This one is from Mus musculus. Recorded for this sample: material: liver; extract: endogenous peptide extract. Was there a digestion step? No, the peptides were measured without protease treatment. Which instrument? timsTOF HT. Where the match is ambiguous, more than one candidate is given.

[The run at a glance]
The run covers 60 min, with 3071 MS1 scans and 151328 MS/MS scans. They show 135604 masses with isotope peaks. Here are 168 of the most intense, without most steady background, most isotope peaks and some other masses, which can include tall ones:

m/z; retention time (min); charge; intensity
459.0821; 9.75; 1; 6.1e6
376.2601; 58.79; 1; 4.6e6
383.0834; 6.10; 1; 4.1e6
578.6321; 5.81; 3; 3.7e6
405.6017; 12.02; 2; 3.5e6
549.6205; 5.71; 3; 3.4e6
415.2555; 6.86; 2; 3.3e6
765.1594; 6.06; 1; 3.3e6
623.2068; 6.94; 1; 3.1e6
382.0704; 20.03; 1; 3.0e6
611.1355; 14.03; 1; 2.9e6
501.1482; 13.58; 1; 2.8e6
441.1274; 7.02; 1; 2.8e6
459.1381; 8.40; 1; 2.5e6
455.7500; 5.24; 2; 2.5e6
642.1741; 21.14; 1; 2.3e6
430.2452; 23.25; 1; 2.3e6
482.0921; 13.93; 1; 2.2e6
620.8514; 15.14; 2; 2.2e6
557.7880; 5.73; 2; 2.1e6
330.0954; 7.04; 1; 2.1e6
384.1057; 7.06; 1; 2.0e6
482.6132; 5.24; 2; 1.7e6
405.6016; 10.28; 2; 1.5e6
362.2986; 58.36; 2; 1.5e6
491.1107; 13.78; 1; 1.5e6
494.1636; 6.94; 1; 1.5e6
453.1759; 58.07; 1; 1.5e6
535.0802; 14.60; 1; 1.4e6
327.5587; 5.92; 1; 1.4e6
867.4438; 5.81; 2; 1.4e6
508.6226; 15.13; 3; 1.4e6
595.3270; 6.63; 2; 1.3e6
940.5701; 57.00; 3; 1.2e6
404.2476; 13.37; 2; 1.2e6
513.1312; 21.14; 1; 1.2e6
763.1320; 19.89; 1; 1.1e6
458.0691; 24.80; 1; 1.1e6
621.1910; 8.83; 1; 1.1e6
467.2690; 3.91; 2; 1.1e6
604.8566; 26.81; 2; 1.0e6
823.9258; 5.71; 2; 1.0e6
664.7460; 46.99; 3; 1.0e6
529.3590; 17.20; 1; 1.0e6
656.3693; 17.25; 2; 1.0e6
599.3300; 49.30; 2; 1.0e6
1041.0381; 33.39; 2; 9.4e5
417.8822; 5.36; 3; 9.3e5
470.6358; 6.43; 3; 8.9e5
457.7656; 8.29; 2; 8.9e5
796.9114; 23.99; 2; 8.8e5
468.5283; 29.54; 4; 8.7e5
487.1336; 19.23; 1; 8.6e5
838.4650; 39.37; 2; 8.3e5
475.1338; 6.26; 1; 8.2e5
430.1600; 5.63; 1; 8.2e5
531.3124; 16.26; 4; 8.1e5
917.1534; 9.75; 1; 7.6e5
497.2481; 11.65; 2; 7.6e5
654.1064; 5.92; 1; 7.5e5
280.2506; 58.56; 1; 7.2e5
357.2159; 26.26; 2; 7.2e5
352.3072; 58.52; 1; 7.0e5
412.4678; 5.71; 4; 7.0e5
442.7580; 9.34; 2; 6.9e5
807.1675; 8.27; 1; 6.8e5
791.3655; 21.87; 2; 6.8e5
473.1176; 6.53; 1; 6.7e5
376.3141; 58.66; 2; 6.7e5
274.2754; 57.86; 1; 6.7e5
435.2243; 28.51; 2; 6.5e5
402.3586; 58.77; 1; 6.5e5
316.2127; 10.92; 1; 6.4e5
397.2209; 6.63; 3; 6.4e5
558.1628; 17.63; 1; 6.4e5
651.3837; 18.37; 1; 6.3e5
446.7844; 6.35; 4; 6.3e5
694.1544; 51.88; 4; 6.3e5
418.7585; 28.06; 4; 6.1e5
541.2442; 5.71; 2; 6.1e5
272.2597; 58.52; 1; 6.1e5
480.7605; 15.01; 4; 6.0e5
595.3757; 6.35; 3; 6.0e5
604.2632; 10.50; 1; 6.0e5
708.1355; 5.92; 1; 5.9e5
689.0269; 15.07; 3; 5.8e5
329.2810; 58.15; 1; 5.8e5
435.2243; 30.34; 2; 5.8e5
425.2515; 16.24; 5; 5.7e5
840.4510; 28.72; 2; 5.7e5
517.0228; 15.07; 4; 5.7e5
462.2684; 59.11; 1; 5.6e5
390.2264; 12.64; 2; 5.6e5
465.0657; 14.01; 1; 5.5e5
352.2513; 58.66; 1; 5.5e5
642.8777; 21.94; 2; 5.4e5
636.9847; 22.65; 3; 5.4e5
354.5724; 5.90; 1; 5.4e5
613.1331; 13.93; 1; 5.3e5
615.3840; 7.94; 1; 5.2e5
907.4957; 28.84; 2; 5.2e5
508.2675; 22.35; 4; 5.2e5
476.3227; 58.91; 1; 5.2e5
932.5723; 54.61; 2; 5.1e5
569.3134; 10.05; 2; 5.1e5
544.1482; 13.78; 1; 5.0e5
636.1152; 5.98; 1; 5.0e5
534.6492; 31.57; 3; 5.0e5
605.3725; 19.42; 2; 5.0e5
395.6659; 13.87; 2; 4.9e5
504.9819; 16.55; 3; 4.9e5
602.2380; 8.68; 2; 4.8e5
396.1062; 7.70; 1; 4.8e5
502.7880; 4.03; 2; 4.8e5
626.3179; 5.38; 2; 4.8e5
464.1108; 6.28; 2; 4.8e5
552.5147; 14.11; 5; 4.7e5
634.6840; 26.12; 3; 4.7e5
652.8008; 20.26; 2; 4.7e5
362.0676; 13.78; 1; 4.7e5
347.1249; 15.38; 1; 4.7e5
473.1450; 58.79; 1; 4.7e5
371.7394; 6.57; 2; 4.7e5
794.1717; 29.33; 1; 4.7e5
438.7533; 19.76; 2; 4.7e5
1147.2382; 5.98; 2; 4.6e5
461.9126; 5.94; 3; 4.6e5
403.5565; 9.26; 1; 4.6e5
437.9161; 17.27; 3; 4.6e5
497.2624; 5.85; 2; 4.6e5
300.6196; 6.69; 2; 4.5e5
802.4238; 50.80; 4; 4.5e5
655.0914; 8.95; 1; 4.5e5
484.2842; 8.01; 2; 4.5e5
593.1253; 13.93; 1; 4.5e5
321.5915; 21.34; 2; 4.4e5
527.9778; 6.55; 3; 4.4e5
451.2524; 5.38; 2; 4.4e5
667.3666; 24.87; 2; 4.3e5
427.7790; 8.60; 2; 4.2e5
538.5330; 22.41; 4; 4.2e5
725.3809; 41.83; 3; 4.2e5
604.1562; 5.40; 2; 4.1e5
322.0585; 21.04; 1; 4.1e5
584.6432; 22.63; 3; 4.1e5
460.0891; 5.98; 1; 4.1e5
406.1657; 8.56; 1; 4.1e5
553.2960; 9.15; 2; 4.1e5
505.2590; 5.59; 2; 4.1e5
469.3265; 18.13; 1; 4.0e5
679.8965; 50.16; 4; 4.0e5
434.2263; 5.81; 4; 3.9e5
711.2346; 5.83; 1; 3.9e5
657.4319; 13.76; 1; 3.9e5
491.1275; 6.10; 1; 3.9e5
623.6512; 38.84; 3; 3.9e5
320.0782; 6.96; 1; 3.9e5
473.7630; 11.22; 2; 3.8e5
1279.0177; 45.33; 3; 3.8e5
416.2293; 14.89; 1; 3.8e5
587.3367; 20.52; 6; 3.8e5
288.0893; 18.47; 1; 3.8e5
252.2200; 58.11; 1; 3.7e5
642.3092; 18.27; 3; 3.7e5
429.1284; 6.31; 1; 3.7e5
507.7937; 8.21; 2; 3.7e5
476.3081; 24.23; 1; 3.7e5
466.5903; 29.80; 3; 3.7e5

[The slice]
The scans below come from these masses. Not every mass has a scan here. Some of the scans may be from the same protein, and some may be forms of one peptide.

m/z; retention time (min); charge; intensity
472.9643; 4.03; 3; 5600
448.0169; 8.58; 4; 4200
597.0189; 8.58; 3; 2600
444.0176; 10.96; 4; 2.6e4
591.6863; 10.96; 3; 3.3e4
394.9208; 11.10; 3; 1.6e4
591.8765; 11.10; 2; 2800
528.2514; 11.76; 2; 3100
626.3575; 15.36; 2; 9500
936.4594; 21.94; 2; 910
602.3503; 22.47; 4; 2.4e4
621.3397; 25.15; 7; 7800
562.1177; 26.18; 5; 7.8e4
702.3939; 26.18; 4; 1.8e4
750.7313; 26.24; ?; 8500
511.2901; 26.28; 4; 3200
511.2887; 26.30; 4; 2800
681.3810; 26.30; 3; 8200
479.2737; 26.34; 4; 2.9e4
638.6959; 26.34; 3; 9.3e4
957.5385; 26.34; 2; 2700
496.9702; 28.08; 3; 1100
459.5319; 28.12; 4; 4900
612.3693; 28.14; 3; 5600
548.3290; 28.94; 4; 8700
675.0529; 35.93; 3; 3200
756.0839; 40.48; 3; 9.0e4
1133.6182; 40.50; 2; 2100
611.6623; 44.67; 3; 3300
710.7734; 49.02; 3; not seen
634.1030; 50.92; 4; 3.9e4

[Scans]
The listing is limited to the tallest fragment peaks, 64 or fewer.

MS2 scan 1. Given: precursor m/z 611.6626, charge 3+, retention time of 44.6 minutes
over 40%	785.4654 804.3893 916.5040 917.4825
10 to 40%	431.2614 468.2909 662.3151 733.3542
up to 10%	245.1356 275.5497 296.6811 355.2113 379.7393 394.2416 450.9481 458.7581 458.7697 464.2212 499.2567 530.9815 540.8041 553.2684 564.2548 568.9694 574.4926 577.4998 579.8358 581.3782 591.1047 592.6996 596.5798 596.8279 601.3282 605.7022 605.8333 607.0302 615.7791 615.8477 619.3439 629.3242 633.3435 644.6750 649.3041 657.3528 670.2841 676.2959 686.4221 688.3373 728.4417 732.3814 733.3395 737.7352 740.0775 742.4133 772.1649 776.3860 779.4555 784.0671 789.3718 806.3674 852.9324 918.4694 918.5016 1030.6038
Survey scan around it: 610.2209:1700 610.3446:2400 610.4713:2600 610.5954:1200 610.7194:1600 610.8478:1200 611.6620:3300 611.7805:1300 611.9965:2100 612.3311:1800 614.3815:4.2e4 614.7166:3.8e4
Annotation: y3 = 355.2113; y4 = 468.2909; y5 = 581.3782; y6 = 728.4417; y7 = 785.4654; y8 = 916.5040; y8^2 = 458.7581; y16^2 = 852.9324; b5 = 499.2567; b6 = 662.3151; b7 = 733.3542; b8 = 804.3893; b9 = 917.4825; b11^2 = 553.2684
Potential peptides:
1) KPDGTYAAIMGFILAHK, probability 0.99

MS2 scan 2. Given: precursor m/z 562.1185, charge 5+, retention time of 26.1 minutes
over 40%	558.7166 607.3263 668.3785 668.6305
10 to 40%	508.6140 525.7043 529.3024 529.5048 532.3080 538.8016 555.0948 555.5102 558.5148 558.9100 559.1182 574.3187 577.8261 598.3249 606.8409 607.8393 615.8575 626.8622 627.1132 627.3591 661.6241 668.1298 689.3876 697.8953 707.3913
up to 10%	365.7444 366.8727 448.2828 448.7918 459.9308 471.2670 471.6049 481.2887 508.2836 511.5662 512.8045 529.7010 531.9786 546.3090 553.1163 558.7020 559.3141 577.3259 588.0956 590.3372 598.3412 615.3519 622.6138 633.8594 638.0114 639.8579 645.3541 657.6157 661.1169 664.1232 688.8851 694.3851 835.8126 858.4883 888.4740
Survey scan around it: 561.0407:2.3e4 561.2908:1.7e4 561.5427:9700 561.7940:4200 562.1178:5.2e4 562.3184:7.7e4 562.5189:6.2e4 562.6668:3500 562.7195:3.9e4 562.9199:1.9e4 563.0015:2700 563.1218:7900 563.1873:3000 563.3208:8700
Annotation: y7^2 = 448.2828; y8^2 = 512.8045; y9^2 = 577.3259; y10^2 = 633.8594; y11^2 = 697.8953; y13^3 = 531.9786; b8 = 888.4740; b10^3 = 366.8727; b11^2 = 607.3263; b13^3 = 471.6049; b17^3 = 638.0114; y11-H2O^2 = 688.8851; y11-NH3^2 = 689.3876; b11-H2O^2 = 598.3249; precursor-H2O^5 = 558.5148; precursor-NH3^5 = 558.7166
Potential peptides:
1) HPGSQRKPPLDAKQIEEARKVFKF, probability 0.90

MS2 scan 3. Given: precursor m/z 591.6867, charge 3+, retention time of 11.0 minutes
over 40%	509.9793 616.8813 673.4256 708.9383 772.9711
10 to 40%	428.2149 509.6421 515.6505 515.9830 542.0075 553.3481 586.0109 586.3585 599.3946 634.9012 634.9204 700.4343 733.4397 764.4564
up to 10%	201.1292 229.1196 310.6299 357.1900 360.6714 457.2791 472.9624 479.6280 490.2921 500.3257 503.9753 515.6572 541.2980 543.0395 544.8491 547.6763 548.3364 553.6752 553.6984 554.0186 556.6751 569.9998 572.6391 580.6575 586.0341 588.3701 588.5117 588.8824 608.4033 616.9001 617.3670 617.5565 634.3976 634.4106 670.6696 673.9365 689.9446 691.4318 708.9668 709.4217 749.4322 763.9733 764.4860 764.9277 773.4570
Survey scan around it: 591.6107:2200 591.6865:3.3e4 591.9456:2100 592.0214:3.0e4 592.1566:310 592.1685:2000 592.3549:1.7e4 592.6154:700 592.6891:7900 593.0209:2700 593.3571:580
Annotation: y6 = 733.4397; y9^2 = 544.8491; y10^2 = 588.3701; y11^2 = 616.8813; y12^2 = 673.4256; y13^2 = 708.9383; y13^3 = 472.9624; y14^2 = 772.9711; y14^3 = 515.6505; y15^3 = 553.3481; b2 = 229.1196; b4 = 428.2149; b5 = 541.2980; y13-NH3^2 = 700.4343; y14-H2O^2 = 763.9733; y14-NH3^2 = 764.4564; precursor-NH3^3 = 586.0109
Potential peptides:
1) DLQALGSKVKAQKKKM, probability 0.90

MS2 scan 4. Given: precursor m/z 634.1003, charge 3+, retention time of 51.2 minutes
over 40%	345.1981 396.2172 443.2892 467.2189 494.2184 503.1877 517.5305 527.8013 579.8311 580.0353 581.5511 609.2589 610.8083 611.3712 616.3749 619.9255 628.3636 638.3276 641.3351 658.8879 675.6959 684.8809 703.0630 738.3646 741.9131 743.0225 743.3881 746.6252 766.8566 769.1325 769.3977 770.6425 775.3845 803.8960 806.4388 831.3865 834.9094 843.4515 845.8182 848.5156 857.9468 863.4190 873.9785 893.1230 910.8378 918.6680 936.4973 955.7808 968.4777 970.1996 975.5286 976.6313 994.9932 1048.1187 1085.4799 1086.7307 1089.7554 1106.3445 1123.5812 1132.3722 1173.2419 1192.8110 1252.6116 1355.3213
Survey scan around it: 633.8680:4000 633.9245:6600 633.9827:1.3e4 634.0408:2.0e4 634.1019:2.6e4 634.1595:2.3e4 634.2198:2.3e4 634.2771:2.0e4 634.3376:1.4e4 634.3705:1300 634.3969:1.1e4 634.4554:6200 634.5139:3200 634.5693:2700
Annotation: no ion series assigned
Potential peptides: unassigned

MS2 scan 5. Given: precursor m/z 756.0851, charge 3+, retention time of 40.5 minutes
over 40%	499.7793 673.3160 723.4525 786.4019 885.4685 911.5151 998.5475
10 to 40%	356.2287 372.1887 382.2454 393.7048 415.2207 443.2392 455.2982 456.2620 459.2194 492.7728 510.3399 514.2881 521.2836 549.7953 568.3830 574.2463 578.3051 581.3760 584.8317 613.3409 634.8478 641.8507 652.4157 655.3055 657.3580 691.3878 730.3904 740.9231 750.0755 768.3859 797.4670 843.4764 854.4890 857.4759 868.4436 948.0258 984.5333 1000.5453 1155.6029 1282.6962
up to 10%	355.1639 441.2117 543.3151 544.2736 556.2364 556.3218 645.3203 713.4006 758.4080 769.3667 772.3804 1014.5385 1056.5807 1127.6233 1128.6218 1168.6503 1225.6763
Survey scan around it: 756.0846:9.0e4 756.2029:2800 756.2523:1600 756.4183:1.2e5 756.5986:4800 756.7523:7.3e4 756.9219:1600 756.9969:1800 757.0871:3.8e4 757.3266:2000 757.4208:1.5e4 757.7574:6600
Annotation: y3 = 382.2454; y4 = 510.3399; y5 = 581.3760; y6 = 652.4157; y7 = 723.4525; y8 = 854.4890; y9 = 911.5151; y9^2 = 456.2620; y10 = 998.5475; y10^2 = 499.7793; y11^2 = 556.3218; y12 = 1168.6503; y12^2 = 584.8317; y13 = 1225.6763; y13^2 = 613.3409; y14 = 1282.6962; y14^2 = 641.8507; y15^2 = 691.3878; y16^2 = 740.9231; y17^2 = 797.4670; y20^2 = 948.0258; b3 = 372.1887; b4 = 459.2194; b5 = 574.2463; b6 = 673.3160; b7 = 786.4019; b7^2 = 393.7048; b8 = 885.4685; b8^2 = 443.2392; b9 = 984.5333; b9^2 = 492.7728; b10^2 = 521.2836; b11^2 = 549.7953; b12 = 1155.6029; b12^2 = 578.3051; b13^2 = 634.8478; b3-NH3 = 355.1639; b4-H2O = 441.2117; b5-H2O = 556.2364; b6-H2O = 655.3055; b7-H2O = 768.3859; b7-NH3 = 769.3667; b8-NH3 = 868.4436; a6 = 645.3203; a7 = 758.4080; a8 = 857.4759; precursor-H2O^3 = 750.0755; int(SDVI) = 415.2207
Potential peptides:
1) [Acetyl]-SNKSDVIVVGGGISGMAAAKLLH, probability 0.99

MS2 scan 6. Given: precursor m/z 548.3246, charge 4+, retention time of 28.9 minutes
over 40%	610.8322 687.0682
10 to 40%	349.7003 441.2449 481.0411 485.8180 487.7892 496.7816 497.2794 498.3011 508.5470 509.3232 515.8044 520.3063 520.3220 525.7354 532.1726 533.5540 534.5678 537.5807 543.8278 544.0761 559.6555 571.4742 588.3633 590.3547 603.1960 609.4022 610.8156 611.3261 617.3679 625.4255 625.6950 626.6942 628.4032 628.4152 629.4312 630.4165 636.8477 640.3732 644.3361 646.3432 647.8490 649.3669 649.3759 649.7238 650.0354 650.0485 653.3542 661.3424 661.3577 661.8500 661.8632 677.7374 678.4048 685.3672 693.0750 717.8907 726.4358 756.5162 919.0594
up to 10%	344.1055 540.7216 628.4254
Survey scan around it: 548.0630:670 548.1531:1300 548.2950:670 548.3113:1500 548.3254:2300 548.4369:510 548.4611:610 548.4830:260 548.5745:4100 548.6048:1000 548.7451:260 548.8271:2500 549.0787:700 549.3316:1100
Annotation: y6 = 628.4152; y7 = 756.5162; y9^2 = 485.8180; b9^2 = 496.7816; b11^2 = 610.8322; b12^2 = 661.3577; b12^3 = 441.2449; b13^2 = 717.8907; b17^3 = 625.6950; b18^3 = 649.3759; b19^3 = 687.0682; precursor-H2O^4 = 543.8278; precursor-NH3^4 = 544.0761; b12^2 13C = 661.8632
Potential peptides:
1) GHRVALRSDLDTLKGRVALL, probability 0.90

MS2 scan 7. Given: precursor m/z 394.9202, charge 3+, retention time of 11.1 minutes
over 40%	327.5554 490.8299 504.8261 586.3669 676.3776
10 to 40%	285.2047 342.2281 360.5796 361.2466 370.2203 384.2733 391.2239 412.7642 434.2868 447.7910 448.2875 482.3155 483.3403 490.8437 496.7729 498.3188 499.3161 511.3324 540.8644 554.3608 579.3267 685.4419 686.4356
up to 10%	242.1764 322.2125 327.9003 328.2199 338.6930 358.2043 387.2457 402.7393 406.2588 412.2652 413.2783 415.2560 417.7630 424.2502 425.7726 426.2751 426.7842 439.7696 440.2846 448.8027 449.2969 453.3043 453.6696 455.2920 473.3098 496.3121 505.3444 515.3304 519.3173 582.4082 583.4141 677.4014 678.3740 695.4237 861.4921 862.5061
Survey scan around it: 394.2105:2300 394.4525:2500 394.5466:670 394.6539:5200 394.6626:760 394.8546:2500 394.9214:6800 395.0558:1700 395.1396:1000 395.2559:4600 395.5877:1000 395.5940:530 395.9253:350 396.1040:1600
Annotation: y5 = 515.3304; y6 = 586.3669; y7 = 685.4419; b4 = 370.2203; b5 = 498.3188; b8^2 = 412.7642; b9^2 = 448.2875; b10^2 = 504.8261; b11^2 = 554.3608; b9-NH3^2 = 439.7696; b10-NH3^2 = 496.3121; a4 = 342.2281; int(ARAL) = 412.2652
Potential peptides:
1) GRGVKVARALVG, probability 0.99

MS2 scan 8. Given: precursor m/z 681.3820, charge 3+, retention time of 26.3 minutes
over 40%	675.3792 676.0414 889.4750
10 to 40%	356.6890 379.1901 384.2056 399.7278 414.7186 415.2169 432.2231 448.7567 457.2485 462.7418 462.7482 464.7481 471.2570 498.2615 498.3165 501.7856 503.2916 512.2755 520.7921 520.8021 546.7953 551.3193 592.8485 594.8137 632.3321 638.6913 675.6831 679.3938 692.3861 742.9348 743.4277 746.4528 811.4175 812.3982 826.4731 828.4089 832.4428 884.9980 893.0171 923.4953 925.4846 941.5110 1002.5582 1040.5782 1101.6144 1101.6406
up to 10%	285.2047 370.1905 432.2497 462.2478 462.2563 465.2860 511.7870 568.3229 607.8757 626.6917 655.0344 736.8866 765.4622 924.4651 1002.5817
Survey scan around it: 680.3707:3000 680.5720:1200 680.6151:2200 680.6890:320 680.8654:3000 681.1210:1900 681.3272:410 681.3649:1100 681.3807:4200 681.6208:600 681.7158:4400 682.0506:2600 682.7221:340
Annotation: y3 = 432.2497; y4 = 503.2916; y5 = 632.3321; y7 = 832.4428; y8 = 889.4750; y9 = 1002.5582; y9^2 = 501.7856; y10 = 1101.6144; y10^2 = 551.3193; y14^2 = 742.9348; y17^2 = 893.0171; y18^3 = 638.6913; b4 = 457.2485; b7^2 = 379.1901; b8 = 828.4089; b8^2 = 414.7186; b9 = 941.5110; b9^2 = 471.2570; b10 = 1040.5782; b10^2 = 520.7921; b7-H2O^2 = 370.1905; b9-H2O = 923.4953; b9-NH3 = 924.4651; b9-H2O^2 = 462.2478; b9-NH3^2 = 462.7418; b10-H2O^2 = 511.7870; b10-NH3^2 = 512.2755; b11-H2O^2 = 568.3229; precursor-H2O^3 = 675.3792; int(RK) = 285.2047; b9-H2O^2 13C = 462.7482
Potential peptides:
1) QEAKTQAALVLGSLEARKE, probability 0.99

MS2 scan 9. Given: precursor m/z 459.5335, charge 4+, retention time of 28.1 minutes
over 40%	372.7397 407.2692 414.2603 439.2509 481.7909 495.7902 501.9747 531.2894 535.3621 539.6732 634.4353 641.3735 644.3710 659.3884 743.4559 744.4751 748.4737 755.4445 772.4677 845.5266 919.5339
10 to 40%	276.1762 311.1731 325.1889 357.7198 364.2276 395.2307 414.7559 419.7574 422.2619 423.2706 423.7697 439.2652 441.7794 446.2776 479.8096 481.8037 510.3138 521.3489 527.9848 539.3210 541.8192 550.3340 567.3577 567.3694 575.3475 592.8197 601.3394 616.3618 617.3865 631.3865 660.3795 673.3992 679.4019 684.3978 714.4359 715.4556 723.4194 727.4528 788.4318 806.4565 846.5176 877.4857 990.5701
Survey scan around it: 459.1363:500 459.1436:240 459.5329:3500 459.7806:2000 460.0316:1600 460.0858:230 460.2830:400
Annotation: y3 = 407.2692; y4 = 535.3621; y5 = 634.4353; y6 = 748.4737; y7 = 845.5266; y7^2 = 423.2706; y8^2 = 479.8096; y14^3 = 539.6732; b8 = 877.4857; b8^2 = 439.2509; b9 = 990.5701; b9^2 = 495.7902; b11^2 = 601.3394; y7-NH3^2 = 414.7559; b11-NH3^2 = 592.8197; int(PNV) = 311.1731; int(LPN) = 325.1889; int(PNVK) = 439.2652; int(PNVKKF) = 714.4359; y7^2 13C = 423.7697
Potential peptides:
1) AFKSRISSLPNVKKFL, probability 0.90

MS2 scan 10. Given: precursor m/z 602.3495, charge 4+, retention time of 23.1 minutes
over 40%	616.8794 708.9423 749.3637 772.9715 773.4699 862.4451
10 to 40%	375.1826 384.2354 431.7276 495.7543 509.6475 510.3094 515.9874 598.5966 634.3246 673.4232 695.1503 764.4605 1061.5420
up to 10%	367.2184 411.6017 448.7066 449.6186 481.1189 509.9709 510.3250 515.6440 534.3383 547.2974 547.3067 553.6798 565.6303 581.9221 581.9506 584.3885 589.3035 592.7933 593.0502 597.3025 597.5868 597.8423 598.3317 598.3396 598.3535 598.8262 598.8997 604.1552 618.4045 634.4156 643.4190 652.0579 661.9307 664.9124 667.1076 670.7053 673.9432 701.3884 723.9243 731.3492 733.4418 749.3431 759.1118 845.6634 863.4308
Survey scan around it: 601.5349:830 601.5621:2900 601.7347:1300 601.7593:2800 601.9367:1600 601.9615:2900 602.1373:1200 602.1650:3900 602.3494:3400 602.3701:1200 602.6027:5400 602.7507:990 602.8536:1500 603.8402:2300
Relative to scan 3, this peptide measures about 633.33 Da heavier. Recurring here: that scan's y6, y11^2, y12^2, y13^2, y14^2 and y14^3. Moved by the same mass: that scan's b2 to 862.4451 (b7 here), b4 to 1061.5420 (b9 here).
Annotation: y4 = 534.3383; y6 = 733.4418; y6^2 = 367.2184; y11^2 = 616.8794; y12^2 = 673.4232; y13^2 = 708.9423; y14^2 = 772.9715; y14^3 = 515.6440; b3 = 384.2354; b4 = 547.2974; b5 = 634.3246; b6 = 749.3637; b6^2 = 375.1826; b7 = 862.4451; b7^2 = 431.7276; b8^2 = 495.7543; b9 = 1061.5420; y12-NH3^2 = 664.9124; y14-NH3^2 = 764.4605; b6-H2O = 731.3492; precursor-H2O^4 = 597.8423; y14^2 13C = 773.4699
Potential peptides:
1) RNLYSDLQALGSKVKAQKKKM, probability 0.99

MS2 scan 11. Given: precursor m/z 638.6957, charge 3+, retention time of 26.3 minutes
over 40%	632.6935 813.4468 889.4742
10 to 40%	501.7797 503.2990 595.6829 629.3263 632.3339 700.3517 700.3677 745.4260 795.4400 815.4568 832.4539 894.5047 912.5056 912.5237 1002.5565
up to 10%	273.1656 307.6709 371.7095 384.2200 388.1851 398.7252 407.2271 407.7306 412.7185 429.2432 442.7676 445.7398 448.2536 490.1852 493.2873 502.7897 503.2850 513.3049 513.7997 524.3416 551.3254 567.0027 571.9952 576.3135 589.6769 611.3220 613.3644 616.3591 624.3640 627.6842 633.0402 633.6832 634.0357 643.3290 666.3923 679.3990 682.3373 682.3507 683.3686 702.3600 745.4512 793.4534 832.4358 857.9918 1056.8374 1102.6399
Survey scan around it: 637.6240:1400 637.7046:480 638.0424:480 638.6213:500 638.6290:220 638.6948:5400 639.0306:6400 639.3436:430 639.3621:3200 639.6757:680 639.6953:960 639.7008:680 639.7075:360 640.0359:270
Against scan 8, the neutral mass is about 128.06 Da lighter. Recurring here: scan 8's y4, y5, y7, y8, y9, y9^2 and y10^2. Moved by the same mass, divided by the ion's charge: scan 8's b9 to 813.4468 (b8 here), b9^2 to 407.2271 (b8^2 here), b10 to 912.5237 (b9 here).
Annotation: y4 = 503.2990; y5 = 632.3339; y6 = 745.4260; y7 = 832.4539; y8 = 889.4742; y9 = 1002.5565; y9^2 = 501.7797; y10^2 = 551.3254; y15^2 = 793.4534; y17^3 = 595.6829; b6 = 629.3263; b7 = 700.3677; b8 = 813.4468; b8^2 = 407.2271; b9 = 912.5237; b10^2 = 513.3049; y5-H2O^2 = 307.6709; y7-H2O^2 = 407.7306; b6-H2O = 611.3220; b7-H2O = 682.3507; b8-H2O = 795.4400; b9-H2O = 894.5047; b9-NH3^2 = 448.2536; b12-H2O^2 = 576.3135; precursor-H2O^3 = 632.6935; int(AKTQ) = 429.2432
Potential peptides:
1) EAKTQAALVLGSLEARKE, probability 0.99

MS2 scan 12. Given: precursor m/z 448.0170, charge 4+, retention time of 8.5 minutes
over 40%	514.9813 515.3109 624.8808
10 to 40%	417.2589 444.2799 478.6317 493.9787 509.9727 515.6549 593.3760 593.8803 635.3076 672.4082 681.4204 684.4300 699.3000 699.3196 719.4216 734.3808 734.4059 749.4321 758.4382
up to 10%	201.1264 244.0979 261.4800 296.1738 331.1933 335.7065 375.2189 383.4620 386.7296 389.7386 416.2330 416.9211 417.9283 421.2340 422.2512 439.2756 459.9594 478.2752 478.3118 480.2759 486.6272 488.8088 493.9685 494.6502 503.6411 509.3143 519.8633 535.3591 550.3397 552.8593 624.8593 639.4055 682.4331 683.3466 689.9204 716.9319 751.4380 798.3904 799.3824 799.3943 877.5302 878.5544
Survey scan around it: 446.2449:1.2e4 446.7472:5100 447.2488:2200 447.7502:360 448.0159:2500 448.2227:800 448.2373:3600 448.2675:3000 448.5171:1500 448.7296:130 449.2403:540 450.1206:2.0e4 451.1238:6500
Against scan 3, the neutral mass is about 16.00 Da heavier. Shifted by that mass, divided by the ion's charge: that scan's y6 to 749.4321, y9^2 to 552.8593, y11^2 to 624.8808, y12^2 to 681.4204, y13^2 to 716.9319.
Annotation: y3 = 422.2512; y4 = 550.3397; y6 = 749.4321; y6^2 = 375.2189; y7 = 877.5302; y7^2 = 439.2756; y8^2 = 488.8088; y9^2 = 552.8593; y11^2 = 624.8808; y11^3 = 416.9211; y12^2 = 681.4204; y13^2 = 716.9319; y5-NH3^2 = 331.1933; y12-H2O^2 = 672.4082; a2 = 201.1264
Potential peptides:
1) DLQALGSKVKAQKKKM[Oxidation], probability 0.99

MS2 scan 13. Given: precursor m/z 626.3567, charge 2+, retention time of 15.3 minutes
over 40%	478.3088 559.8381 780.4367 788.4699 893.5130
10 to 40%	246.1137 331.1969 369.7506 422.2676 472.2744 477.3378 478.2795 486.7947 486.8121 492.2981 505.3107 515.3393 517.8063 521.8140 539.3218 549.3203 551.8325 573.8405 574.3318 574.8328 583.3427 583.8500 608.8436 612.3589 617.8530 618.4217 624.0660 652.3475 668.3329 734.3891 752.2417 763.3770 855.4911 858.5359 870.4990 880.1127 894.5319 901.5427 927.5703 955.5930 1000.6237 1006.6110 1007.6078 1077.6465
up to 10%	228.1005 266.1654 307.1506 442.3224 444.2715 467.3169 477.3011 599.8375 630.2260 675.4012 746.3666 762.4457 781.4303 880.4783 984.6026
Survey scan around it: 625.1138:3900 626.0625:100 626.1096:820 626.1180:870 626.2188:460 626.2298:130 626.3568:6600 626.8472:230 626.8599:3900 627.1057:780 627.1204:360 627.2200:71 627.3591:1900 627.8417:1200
Annotation: y5 = 652.3475; y6 = 780.4367; y7 = 893.5130; y8 = 1006.6110; y9 = 1077.6465; y9^2 = 539.3218; b5 = 472.2744; b8 = 870.4990; b9^2 = 492.2981; b10^2 = 573.8405; y10-NH3^2 = 574.3318; b3-H2O = 228.1005; b6-NH3 = 583.3427; precursor-NH3^2 = 617.8530; y10-NH3^2 13C = 574.8328
Potential peptides:
1) SSAILKRNLYS, probability 0.99

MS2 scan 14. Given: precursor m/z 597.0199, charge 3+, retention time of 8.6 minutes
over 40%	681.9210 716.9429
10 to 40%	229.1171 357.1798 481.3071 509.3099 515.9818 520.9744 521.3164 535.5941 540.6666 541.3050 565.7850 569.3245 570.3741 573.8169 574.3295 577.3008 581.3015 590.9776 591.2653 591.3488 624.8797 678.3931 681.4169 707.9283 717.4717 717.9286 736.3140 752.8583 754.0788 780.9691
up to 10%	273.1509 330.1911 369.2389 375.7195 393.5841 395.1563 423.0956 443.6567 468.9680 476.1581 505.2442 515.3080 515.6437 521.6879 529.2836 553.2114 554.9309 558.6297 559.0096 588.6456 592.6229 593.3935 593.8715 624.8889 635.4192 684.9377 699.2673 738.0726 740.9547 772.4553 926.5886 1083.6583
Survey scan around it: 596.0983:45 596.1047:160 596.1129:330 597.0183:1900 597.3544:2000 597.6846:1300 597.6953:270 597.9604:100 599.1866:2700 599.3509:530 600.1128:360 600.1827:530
The same neutral mass as scan 12, at another charge and at about the same time. Recurring here: scan 12's y11^2, y12^2 and y13^2.
Annotation: y5 = 678.3931; y11^2 = 624.8797; y12^2 = 681.4169; y13^2 = 716.9429; y14^2 = 780.9691; b2 = 229.1171; b3 = 357.1798; b5 = 541.3050; y13-CH4SO^2 = 684.9377; y13-H2O^2 = 707.9283; y14-NH3^2 = 772.4553; b6-NH3 = 581.3015; precursor-NH3^3 = 591.3488; y12^2 13C = 681.9210
Potential peptides:
1) DLQALGSKVKAQKKKM[Oxidation], probability 0.90

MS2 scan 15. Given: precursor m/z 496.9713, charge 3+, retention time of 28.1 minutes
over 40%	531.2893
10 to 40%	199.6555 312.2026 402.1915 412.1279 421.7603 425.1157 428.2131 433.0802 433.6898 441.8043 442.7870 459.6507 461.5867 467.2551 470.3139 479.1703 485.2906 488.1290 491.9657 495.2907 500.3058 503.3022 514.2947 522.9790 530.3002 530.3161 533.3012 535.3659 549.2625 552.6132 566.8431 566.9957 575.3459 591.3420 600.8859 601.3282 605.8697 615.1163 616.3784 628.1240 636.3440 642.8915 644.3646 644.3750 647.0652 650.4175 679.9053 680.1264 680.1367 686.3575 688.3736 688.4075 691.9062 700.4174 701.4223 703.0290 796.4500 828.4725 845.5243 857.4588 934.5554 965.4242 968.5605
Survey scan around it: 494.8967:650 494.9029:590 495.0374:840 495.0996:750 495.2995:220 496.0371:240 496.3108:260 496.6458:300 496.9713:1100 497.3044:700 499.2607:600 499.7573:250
Annotation: y4 = 535.3659; y7 = 845.5243; y10^2 = 566.8431; b5 = 531.2893; b6 = 644.3750; b11^2 = 605.8697; b10-NH3^2 = 533.3012; a6 = 616.3784; int(NVKK) = 470.3139
Potential peptides:
1) SRISSLPNVKKFL, probability 0.99

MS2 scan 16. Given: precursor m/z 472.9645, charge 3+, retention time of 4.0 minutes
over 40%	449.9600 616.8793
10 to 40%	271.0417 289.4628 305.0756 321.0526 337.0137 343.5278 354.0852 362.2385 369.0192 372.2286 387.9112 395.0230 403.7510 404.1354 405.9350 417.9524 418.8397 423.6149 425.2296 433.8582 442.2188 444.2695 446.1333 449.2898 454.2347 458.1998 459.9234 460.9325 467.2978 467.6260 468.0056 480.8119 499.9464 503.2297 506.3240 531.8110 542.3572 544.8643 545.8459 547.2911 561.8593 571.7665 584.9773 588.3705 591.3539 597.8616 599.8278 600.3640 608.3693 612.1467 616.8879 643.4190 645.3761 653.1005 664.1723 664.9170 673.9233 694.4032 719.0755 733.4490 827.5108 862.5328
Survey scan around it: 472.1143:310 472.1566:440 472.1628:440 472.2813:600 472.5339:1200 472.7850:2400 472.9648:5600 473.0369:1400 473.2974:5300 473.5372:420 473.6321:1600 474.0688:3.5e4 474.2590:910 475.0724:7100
Against scan 3, this peptide measures about 356.17 Da lighter. The peaks in common include that scan's y6, y10^2 and y11^2.
Annotation: y6 = 733.4490; y8^2 = 480.8119; y9^2 = 544.8643; y10^2 = 588.3705; y11^2 = 616.8793; y12^3 = 449.2898; b10^2 = 506.3240; y5-NH3 = 645.3761; y11-NH3^2 = 608.3693; y12-NH3^2 = 664.9170; b11-NH3^2 = 561.8593; precursor-NH3^3 = 467.2978
Potential peptides:
1) ALGSKVKAQKKKM, probability 0.90

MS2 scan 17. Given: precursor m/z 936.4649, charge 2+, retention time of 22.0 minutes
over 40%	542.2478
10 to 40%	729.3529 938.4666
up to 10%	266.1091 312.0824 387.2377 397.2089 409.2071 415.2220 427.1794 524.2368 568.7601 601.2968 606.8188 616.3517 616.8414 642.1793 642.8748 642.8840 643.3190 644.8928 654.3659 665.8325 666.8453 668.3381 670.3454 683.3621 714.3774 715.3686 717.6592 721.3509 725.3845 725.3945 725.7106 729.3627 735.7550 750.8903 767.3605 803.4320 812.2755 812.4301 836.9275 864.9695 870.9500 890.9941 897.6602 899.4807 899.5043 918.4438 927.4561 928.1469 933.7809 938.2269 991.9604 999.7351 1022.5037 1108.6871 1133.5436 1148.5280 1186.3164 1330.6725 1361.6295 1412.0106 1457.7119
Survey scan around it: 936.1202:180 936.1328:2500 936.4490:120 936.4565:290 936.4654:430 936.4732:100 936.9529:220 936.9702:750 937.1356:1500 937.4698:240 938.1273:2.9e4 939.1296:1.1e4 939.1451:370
Annotation: y5 = 542.2478; y7 = 767.3605; y14 = 1457.7119; y14^2 = 729.3529; b4 = 415.2220; b7 = 725.3945; b13 = 1330.6725; b13^2 = 665.8325; b14^2 = 714.3774; b16^2 = 812.4301; y4-H2O = 427.1794; y5-H2O = 524.2368; y12-H2O^2 = 643.3190; b4-H2O = 397.2089; b16-H2O^2 = 803.4320; precursor-H2O^2 = 927.4561; int(PPVD) = 409.2071
Potential peptides:
1) EATLPGRPGPEPQPPVDD, probability 0.90

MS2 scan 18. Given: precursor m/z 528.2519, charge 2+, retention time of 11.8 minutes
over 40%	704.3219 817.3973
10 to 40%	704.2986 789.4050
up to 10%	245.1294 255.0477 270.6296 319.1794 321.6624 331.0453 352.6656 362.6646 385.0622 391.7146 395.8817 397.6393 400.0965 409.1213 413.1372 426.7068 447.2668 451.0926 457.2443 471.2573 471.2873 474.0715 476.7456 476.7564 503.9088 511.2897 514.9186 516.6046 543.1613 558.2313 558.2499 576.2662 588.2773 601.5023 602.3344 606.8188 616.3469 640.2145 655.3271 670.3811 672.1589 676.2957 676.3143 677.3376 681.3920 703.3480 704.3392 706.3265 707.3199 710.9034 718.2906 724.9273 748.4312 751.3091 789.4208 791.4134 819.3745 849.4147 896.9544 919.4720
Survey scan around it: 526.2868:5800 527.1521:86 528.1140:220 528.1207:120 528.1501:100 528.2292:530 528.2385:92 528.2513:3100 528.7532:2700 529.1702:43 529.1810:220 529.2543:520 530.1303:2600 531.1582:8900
Annotation: no ion series assigned
Potential peptides: unidentified

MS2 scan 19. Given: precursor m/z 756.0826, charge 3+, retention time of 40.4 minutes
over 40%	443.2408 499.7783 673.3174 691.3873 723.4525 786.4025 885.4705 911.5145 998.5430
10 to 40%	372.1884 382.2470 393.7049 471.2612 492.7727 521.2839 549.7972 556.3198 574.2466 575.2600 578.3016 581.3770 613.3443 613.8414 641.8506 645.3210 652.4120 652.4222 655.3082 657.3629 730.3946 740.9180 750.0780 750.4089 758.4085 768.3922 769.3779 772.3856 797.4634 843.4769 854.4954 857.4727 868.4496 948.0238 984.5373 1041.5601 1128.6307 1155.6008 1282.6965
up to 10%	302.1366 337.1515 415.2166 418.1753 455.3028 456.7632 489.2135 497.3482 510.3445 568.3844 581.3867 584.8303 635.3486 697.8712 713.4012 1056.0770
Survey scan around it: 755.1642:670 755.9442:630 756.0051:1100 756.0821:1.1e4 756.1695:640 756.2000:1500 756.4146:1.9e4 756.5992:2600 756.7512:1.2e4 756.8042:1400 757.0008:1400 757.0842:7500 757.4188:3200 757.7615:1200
Same precursor as scan 5 and at about the same time. Recurring here: that scan's y12^2, y13^2, y14, y14^2, y15^2, y16^2, y17^2 and y20^2.
Annotation: y3 = 382.2470; y4 = 510.3445; y5 = 581.3770; y6 = 652.4120; y7 = 723.4525; y8 = 854.4954; y9 = 911.5145; y10 = 998.5430; y10^2 = 499.7783; y11^2 = 556.3198; y12^2 = 584.8303; y13^2 = 613.3443; y14 = 1282.6965; y14^2 = 641.8506; y15^2 = 691.3873; y16^2 = 740.9180; y17^2 = 797.4634; y20^2 = 948.0238; b3 = 372.1884; b5 = 574.2466; b6 = 673.3174; b7 = 786.4025; b7^2 = 393.7049; b8 = 885.4705; b8^2 = 443.2408; b9 = 984.5373; b9^2 = 492.7727; b10 = 1041.5601; b10^2 = 521.2839; b11^2 = 549.7972; b12 = 1155.6008; b12^2 = 578.3016; b16^2 = 772.3856; b22^2 = 1056.0770; b6-H2O = 655.3082; b7-H2O = 768.3922; b7-NH3 = 769.3779; b8-NH3 = 868.4496; b15-H2O^2 = 697.8712; a6 = 645.3210; a7 = 758.4085; a8 = 857.4727; precursor-H2O^3 = 750.0780; precursor-NH3^3 = 750.4089; int(SDV) = 302.1366; int(SDVI) = 415.2166; y13^2 13C = 613.8414
Potential peptides:
1) [Acetyl]-SNKSDVIVVGGGISGMAAAKLLH, probability 0.99

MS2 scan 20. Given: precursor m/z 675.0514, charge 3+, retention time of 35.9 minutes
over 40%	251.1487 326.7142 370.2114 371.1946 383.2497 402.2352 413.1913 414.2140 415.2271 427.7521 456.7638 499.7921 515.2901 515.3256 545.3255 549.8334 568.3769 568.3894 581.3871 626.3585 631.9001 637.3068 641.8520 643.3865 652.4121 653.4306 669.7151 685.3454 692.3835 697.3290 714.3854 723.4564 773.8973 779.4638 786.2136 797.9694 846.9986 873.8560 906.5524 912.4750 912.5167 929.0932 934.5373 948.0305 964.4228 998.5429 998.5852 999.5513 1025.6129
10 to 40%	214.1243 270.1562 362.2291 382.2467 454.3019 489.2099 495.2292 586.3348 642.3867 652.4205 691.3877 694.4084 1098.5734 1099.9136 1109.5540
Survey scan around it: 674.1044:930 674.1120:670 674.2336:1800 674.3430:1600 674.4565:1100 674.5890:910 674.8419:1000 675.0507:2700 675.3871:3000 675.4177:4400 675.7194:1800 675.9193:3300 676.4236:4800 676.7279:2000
Against scan 19, the neutral mass is about 243.09 Da lighter. Recurring here: scan 19's y3, y5, y6, y7, y10, y14^2, y15^2 and y20^2. Shifted by that mass, divided by the ion's charge: that scan's b8 to 642.3867 (b6 here), b12 to 912.5167 (b10 here), b12^2 to 456.7638 (b10^2 here), b22^2 to 934.5373 (b20^2 here).
Annotation: y3 = 382.2467; y5 = 581.3871; y6 = 652.4121; y6^2 = 326.7142; y7 = 723.4564; y7^2 = 362.2291; y8^2 = 427.7521; y10 = 998.5429; y14^2 = 641.8520; y15^2 = 691.3877; y18^2 = 846.9986; y20^2 = 948.0305; b6 = 642.3867; b10 = 912.5167; b10^2 = 456.7638; b11 = 1025.6129; b20^2 = 934.5373
Potential peptides:
1) KSDVIVVGGGISGMAAAKLLH, probability 0.99

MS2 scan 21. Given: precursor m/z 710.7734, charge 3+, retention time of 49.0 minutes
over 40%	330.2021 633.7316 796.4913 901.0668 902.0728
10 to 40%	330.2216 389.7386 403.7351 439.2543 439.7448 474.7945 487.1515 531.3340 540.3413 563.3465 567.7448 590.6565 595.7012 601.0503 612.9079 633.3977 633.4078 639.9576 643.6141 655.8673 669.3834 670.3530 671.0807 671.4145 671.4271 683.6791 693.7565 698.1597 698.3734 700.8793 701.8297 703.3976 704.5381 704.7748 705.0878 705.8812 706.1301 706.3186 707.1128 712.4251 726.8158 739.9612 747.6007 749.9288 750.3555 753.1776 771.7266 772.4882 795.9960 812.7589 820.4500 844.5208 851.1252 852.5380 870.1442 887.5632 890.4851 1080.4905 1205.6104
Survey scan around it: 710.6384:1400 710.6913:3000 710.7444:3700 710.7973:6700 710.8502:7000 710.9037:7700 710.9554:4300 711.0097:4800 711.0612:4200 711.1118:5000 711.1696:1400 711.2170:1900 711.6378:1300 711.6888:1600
Annotation: y3 = 330.2021; y5 = 540.3413; b8^2 = 403.7351; b9^2 = 439.2543; b15^2 = 795.9960; b16^2 = 844.5208; b17^2 = 901.0668; precursor-H2O^3 = 704.7748
Potential peptides:
1) VVARGVSHAVLLKFLPLPLT, probability 0.75

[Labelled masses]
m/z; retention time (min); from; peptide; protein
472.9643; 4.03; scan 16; ALGSKVKAQKKKM; Retsat
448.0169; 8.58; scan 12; DLQALGSKVKAQKKKM[Oxidation]; Retsat
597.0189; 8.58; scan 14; DLQALGSKVKAQKKKM[Oxidation]; Retsat
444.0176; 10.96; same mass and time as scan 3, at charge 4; DLQALGSKVKAQKKKM; Retsat
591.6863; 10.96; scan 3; DLQALGSKVKAQKKKM; Retsat
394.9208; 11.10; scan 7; GRGVKVARALVG; Tkfc
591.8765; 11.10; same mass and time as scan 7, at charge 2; GRGVKVARALVG; Tkfc
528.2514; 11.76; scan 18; unknown; -
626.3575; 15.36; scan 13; SSAILKRNLYS; Retsat
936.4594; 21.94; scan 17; EATLPGRPGPEPQPPVDD; Letm1
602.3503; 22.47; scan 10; RNLYSDLQALGSKVKAQKKKM; Retsat
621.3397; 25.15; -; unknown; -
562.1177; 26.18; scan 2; HPGSQRKPPLDAKQIEEARKVFKF; Gsta2
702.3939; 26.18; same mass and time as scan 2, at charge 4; HPGSQRKPPLDAKQIEEARKVFKF; Gsta2
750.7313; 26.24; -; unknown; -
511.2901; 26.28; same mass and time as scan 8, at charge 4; QEAKTQAALVLGSLEARKE; Ftcd
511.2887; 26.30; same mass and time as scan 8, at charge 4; QEAKTQAALVLGSLEARKE; Ftcd
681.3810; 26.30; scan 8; QEAKTQAALVLGSLEARKE; Ftcd
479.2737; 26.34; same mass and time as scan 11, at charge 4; EAKTQAALVLGSLEARKE; Ftcd
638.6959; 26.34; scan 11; EAKTQAALVLGSLEARKE; Ftcd
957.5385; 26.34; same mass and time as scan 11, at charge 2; EAKTQAALVLGSLEARKE; Ftcd
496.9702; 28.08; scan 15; SRISSLPNVKKFL; Gsta2 (or a close relative)
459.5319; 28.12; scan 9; AFKSRISSLPNVKKFL; Gsta2 (or a close relative)
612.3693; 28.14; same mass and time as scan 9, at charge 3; AFKSRISSLPNVKKFL; Gsta2 (or a close relative)
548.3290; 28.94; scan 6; GHRVALRSDLDTLKGRVALL; Tkfc
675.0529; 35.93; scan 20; KSDVIVVGGGISGMAAAKLLH; Maob
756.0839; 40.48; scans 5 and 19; [Acetyl]-SNKSDVIVVGGGISGMAAAKLLH; Maob
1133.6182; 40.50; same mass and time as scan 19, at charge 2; [Acetyl]-SNKSDVIVVGGGISGMAAAKLLH; Maob
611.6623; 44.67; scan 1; KPDGTYAAIMGFILAHK; Maob
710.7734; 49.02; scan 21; VVARGVSHAVLLKFLPLPLT (uncertain); Retsat, if the peptide is right
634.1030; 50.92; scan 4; unknown; -

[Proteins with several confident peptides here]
- Scans 1, 5, 19 and 20: 3 peptides of Amine oxidase [flavin-containing] B (Maob, Q8BW75). These scans cover residues 2-24 and 332-348 of its 520 residues.
- Scans 2, 9 and 15: 3 peptides of Glutathione S-transferase A2 (Gsta2, P10648). These scans cover residues 183-222 of its 222 residues. 2 of the peptides could also come from a close relative.
- Scans 3, 10, 12, 13, 14 and 16: 4 peptides of All-trans-retinol 13,14-reductase (Retsat, Q64FW2). These scans cover residues 583-609 of its 609 residues. Scan 21 may belong here too.
- Scans 6 and 7: 2 peptides of Triokinase/FMN cyclase (Tkfc, Q8VC30). These scans cover residues 33-52 and 290-301 of its 578 residues.
- Scans 8 and 11: 2 peptides of Formimidoyltransferase-cyclodeaminase (Ftcd, Q91XD4). These scans cover residues 523-541 of its 541 residues.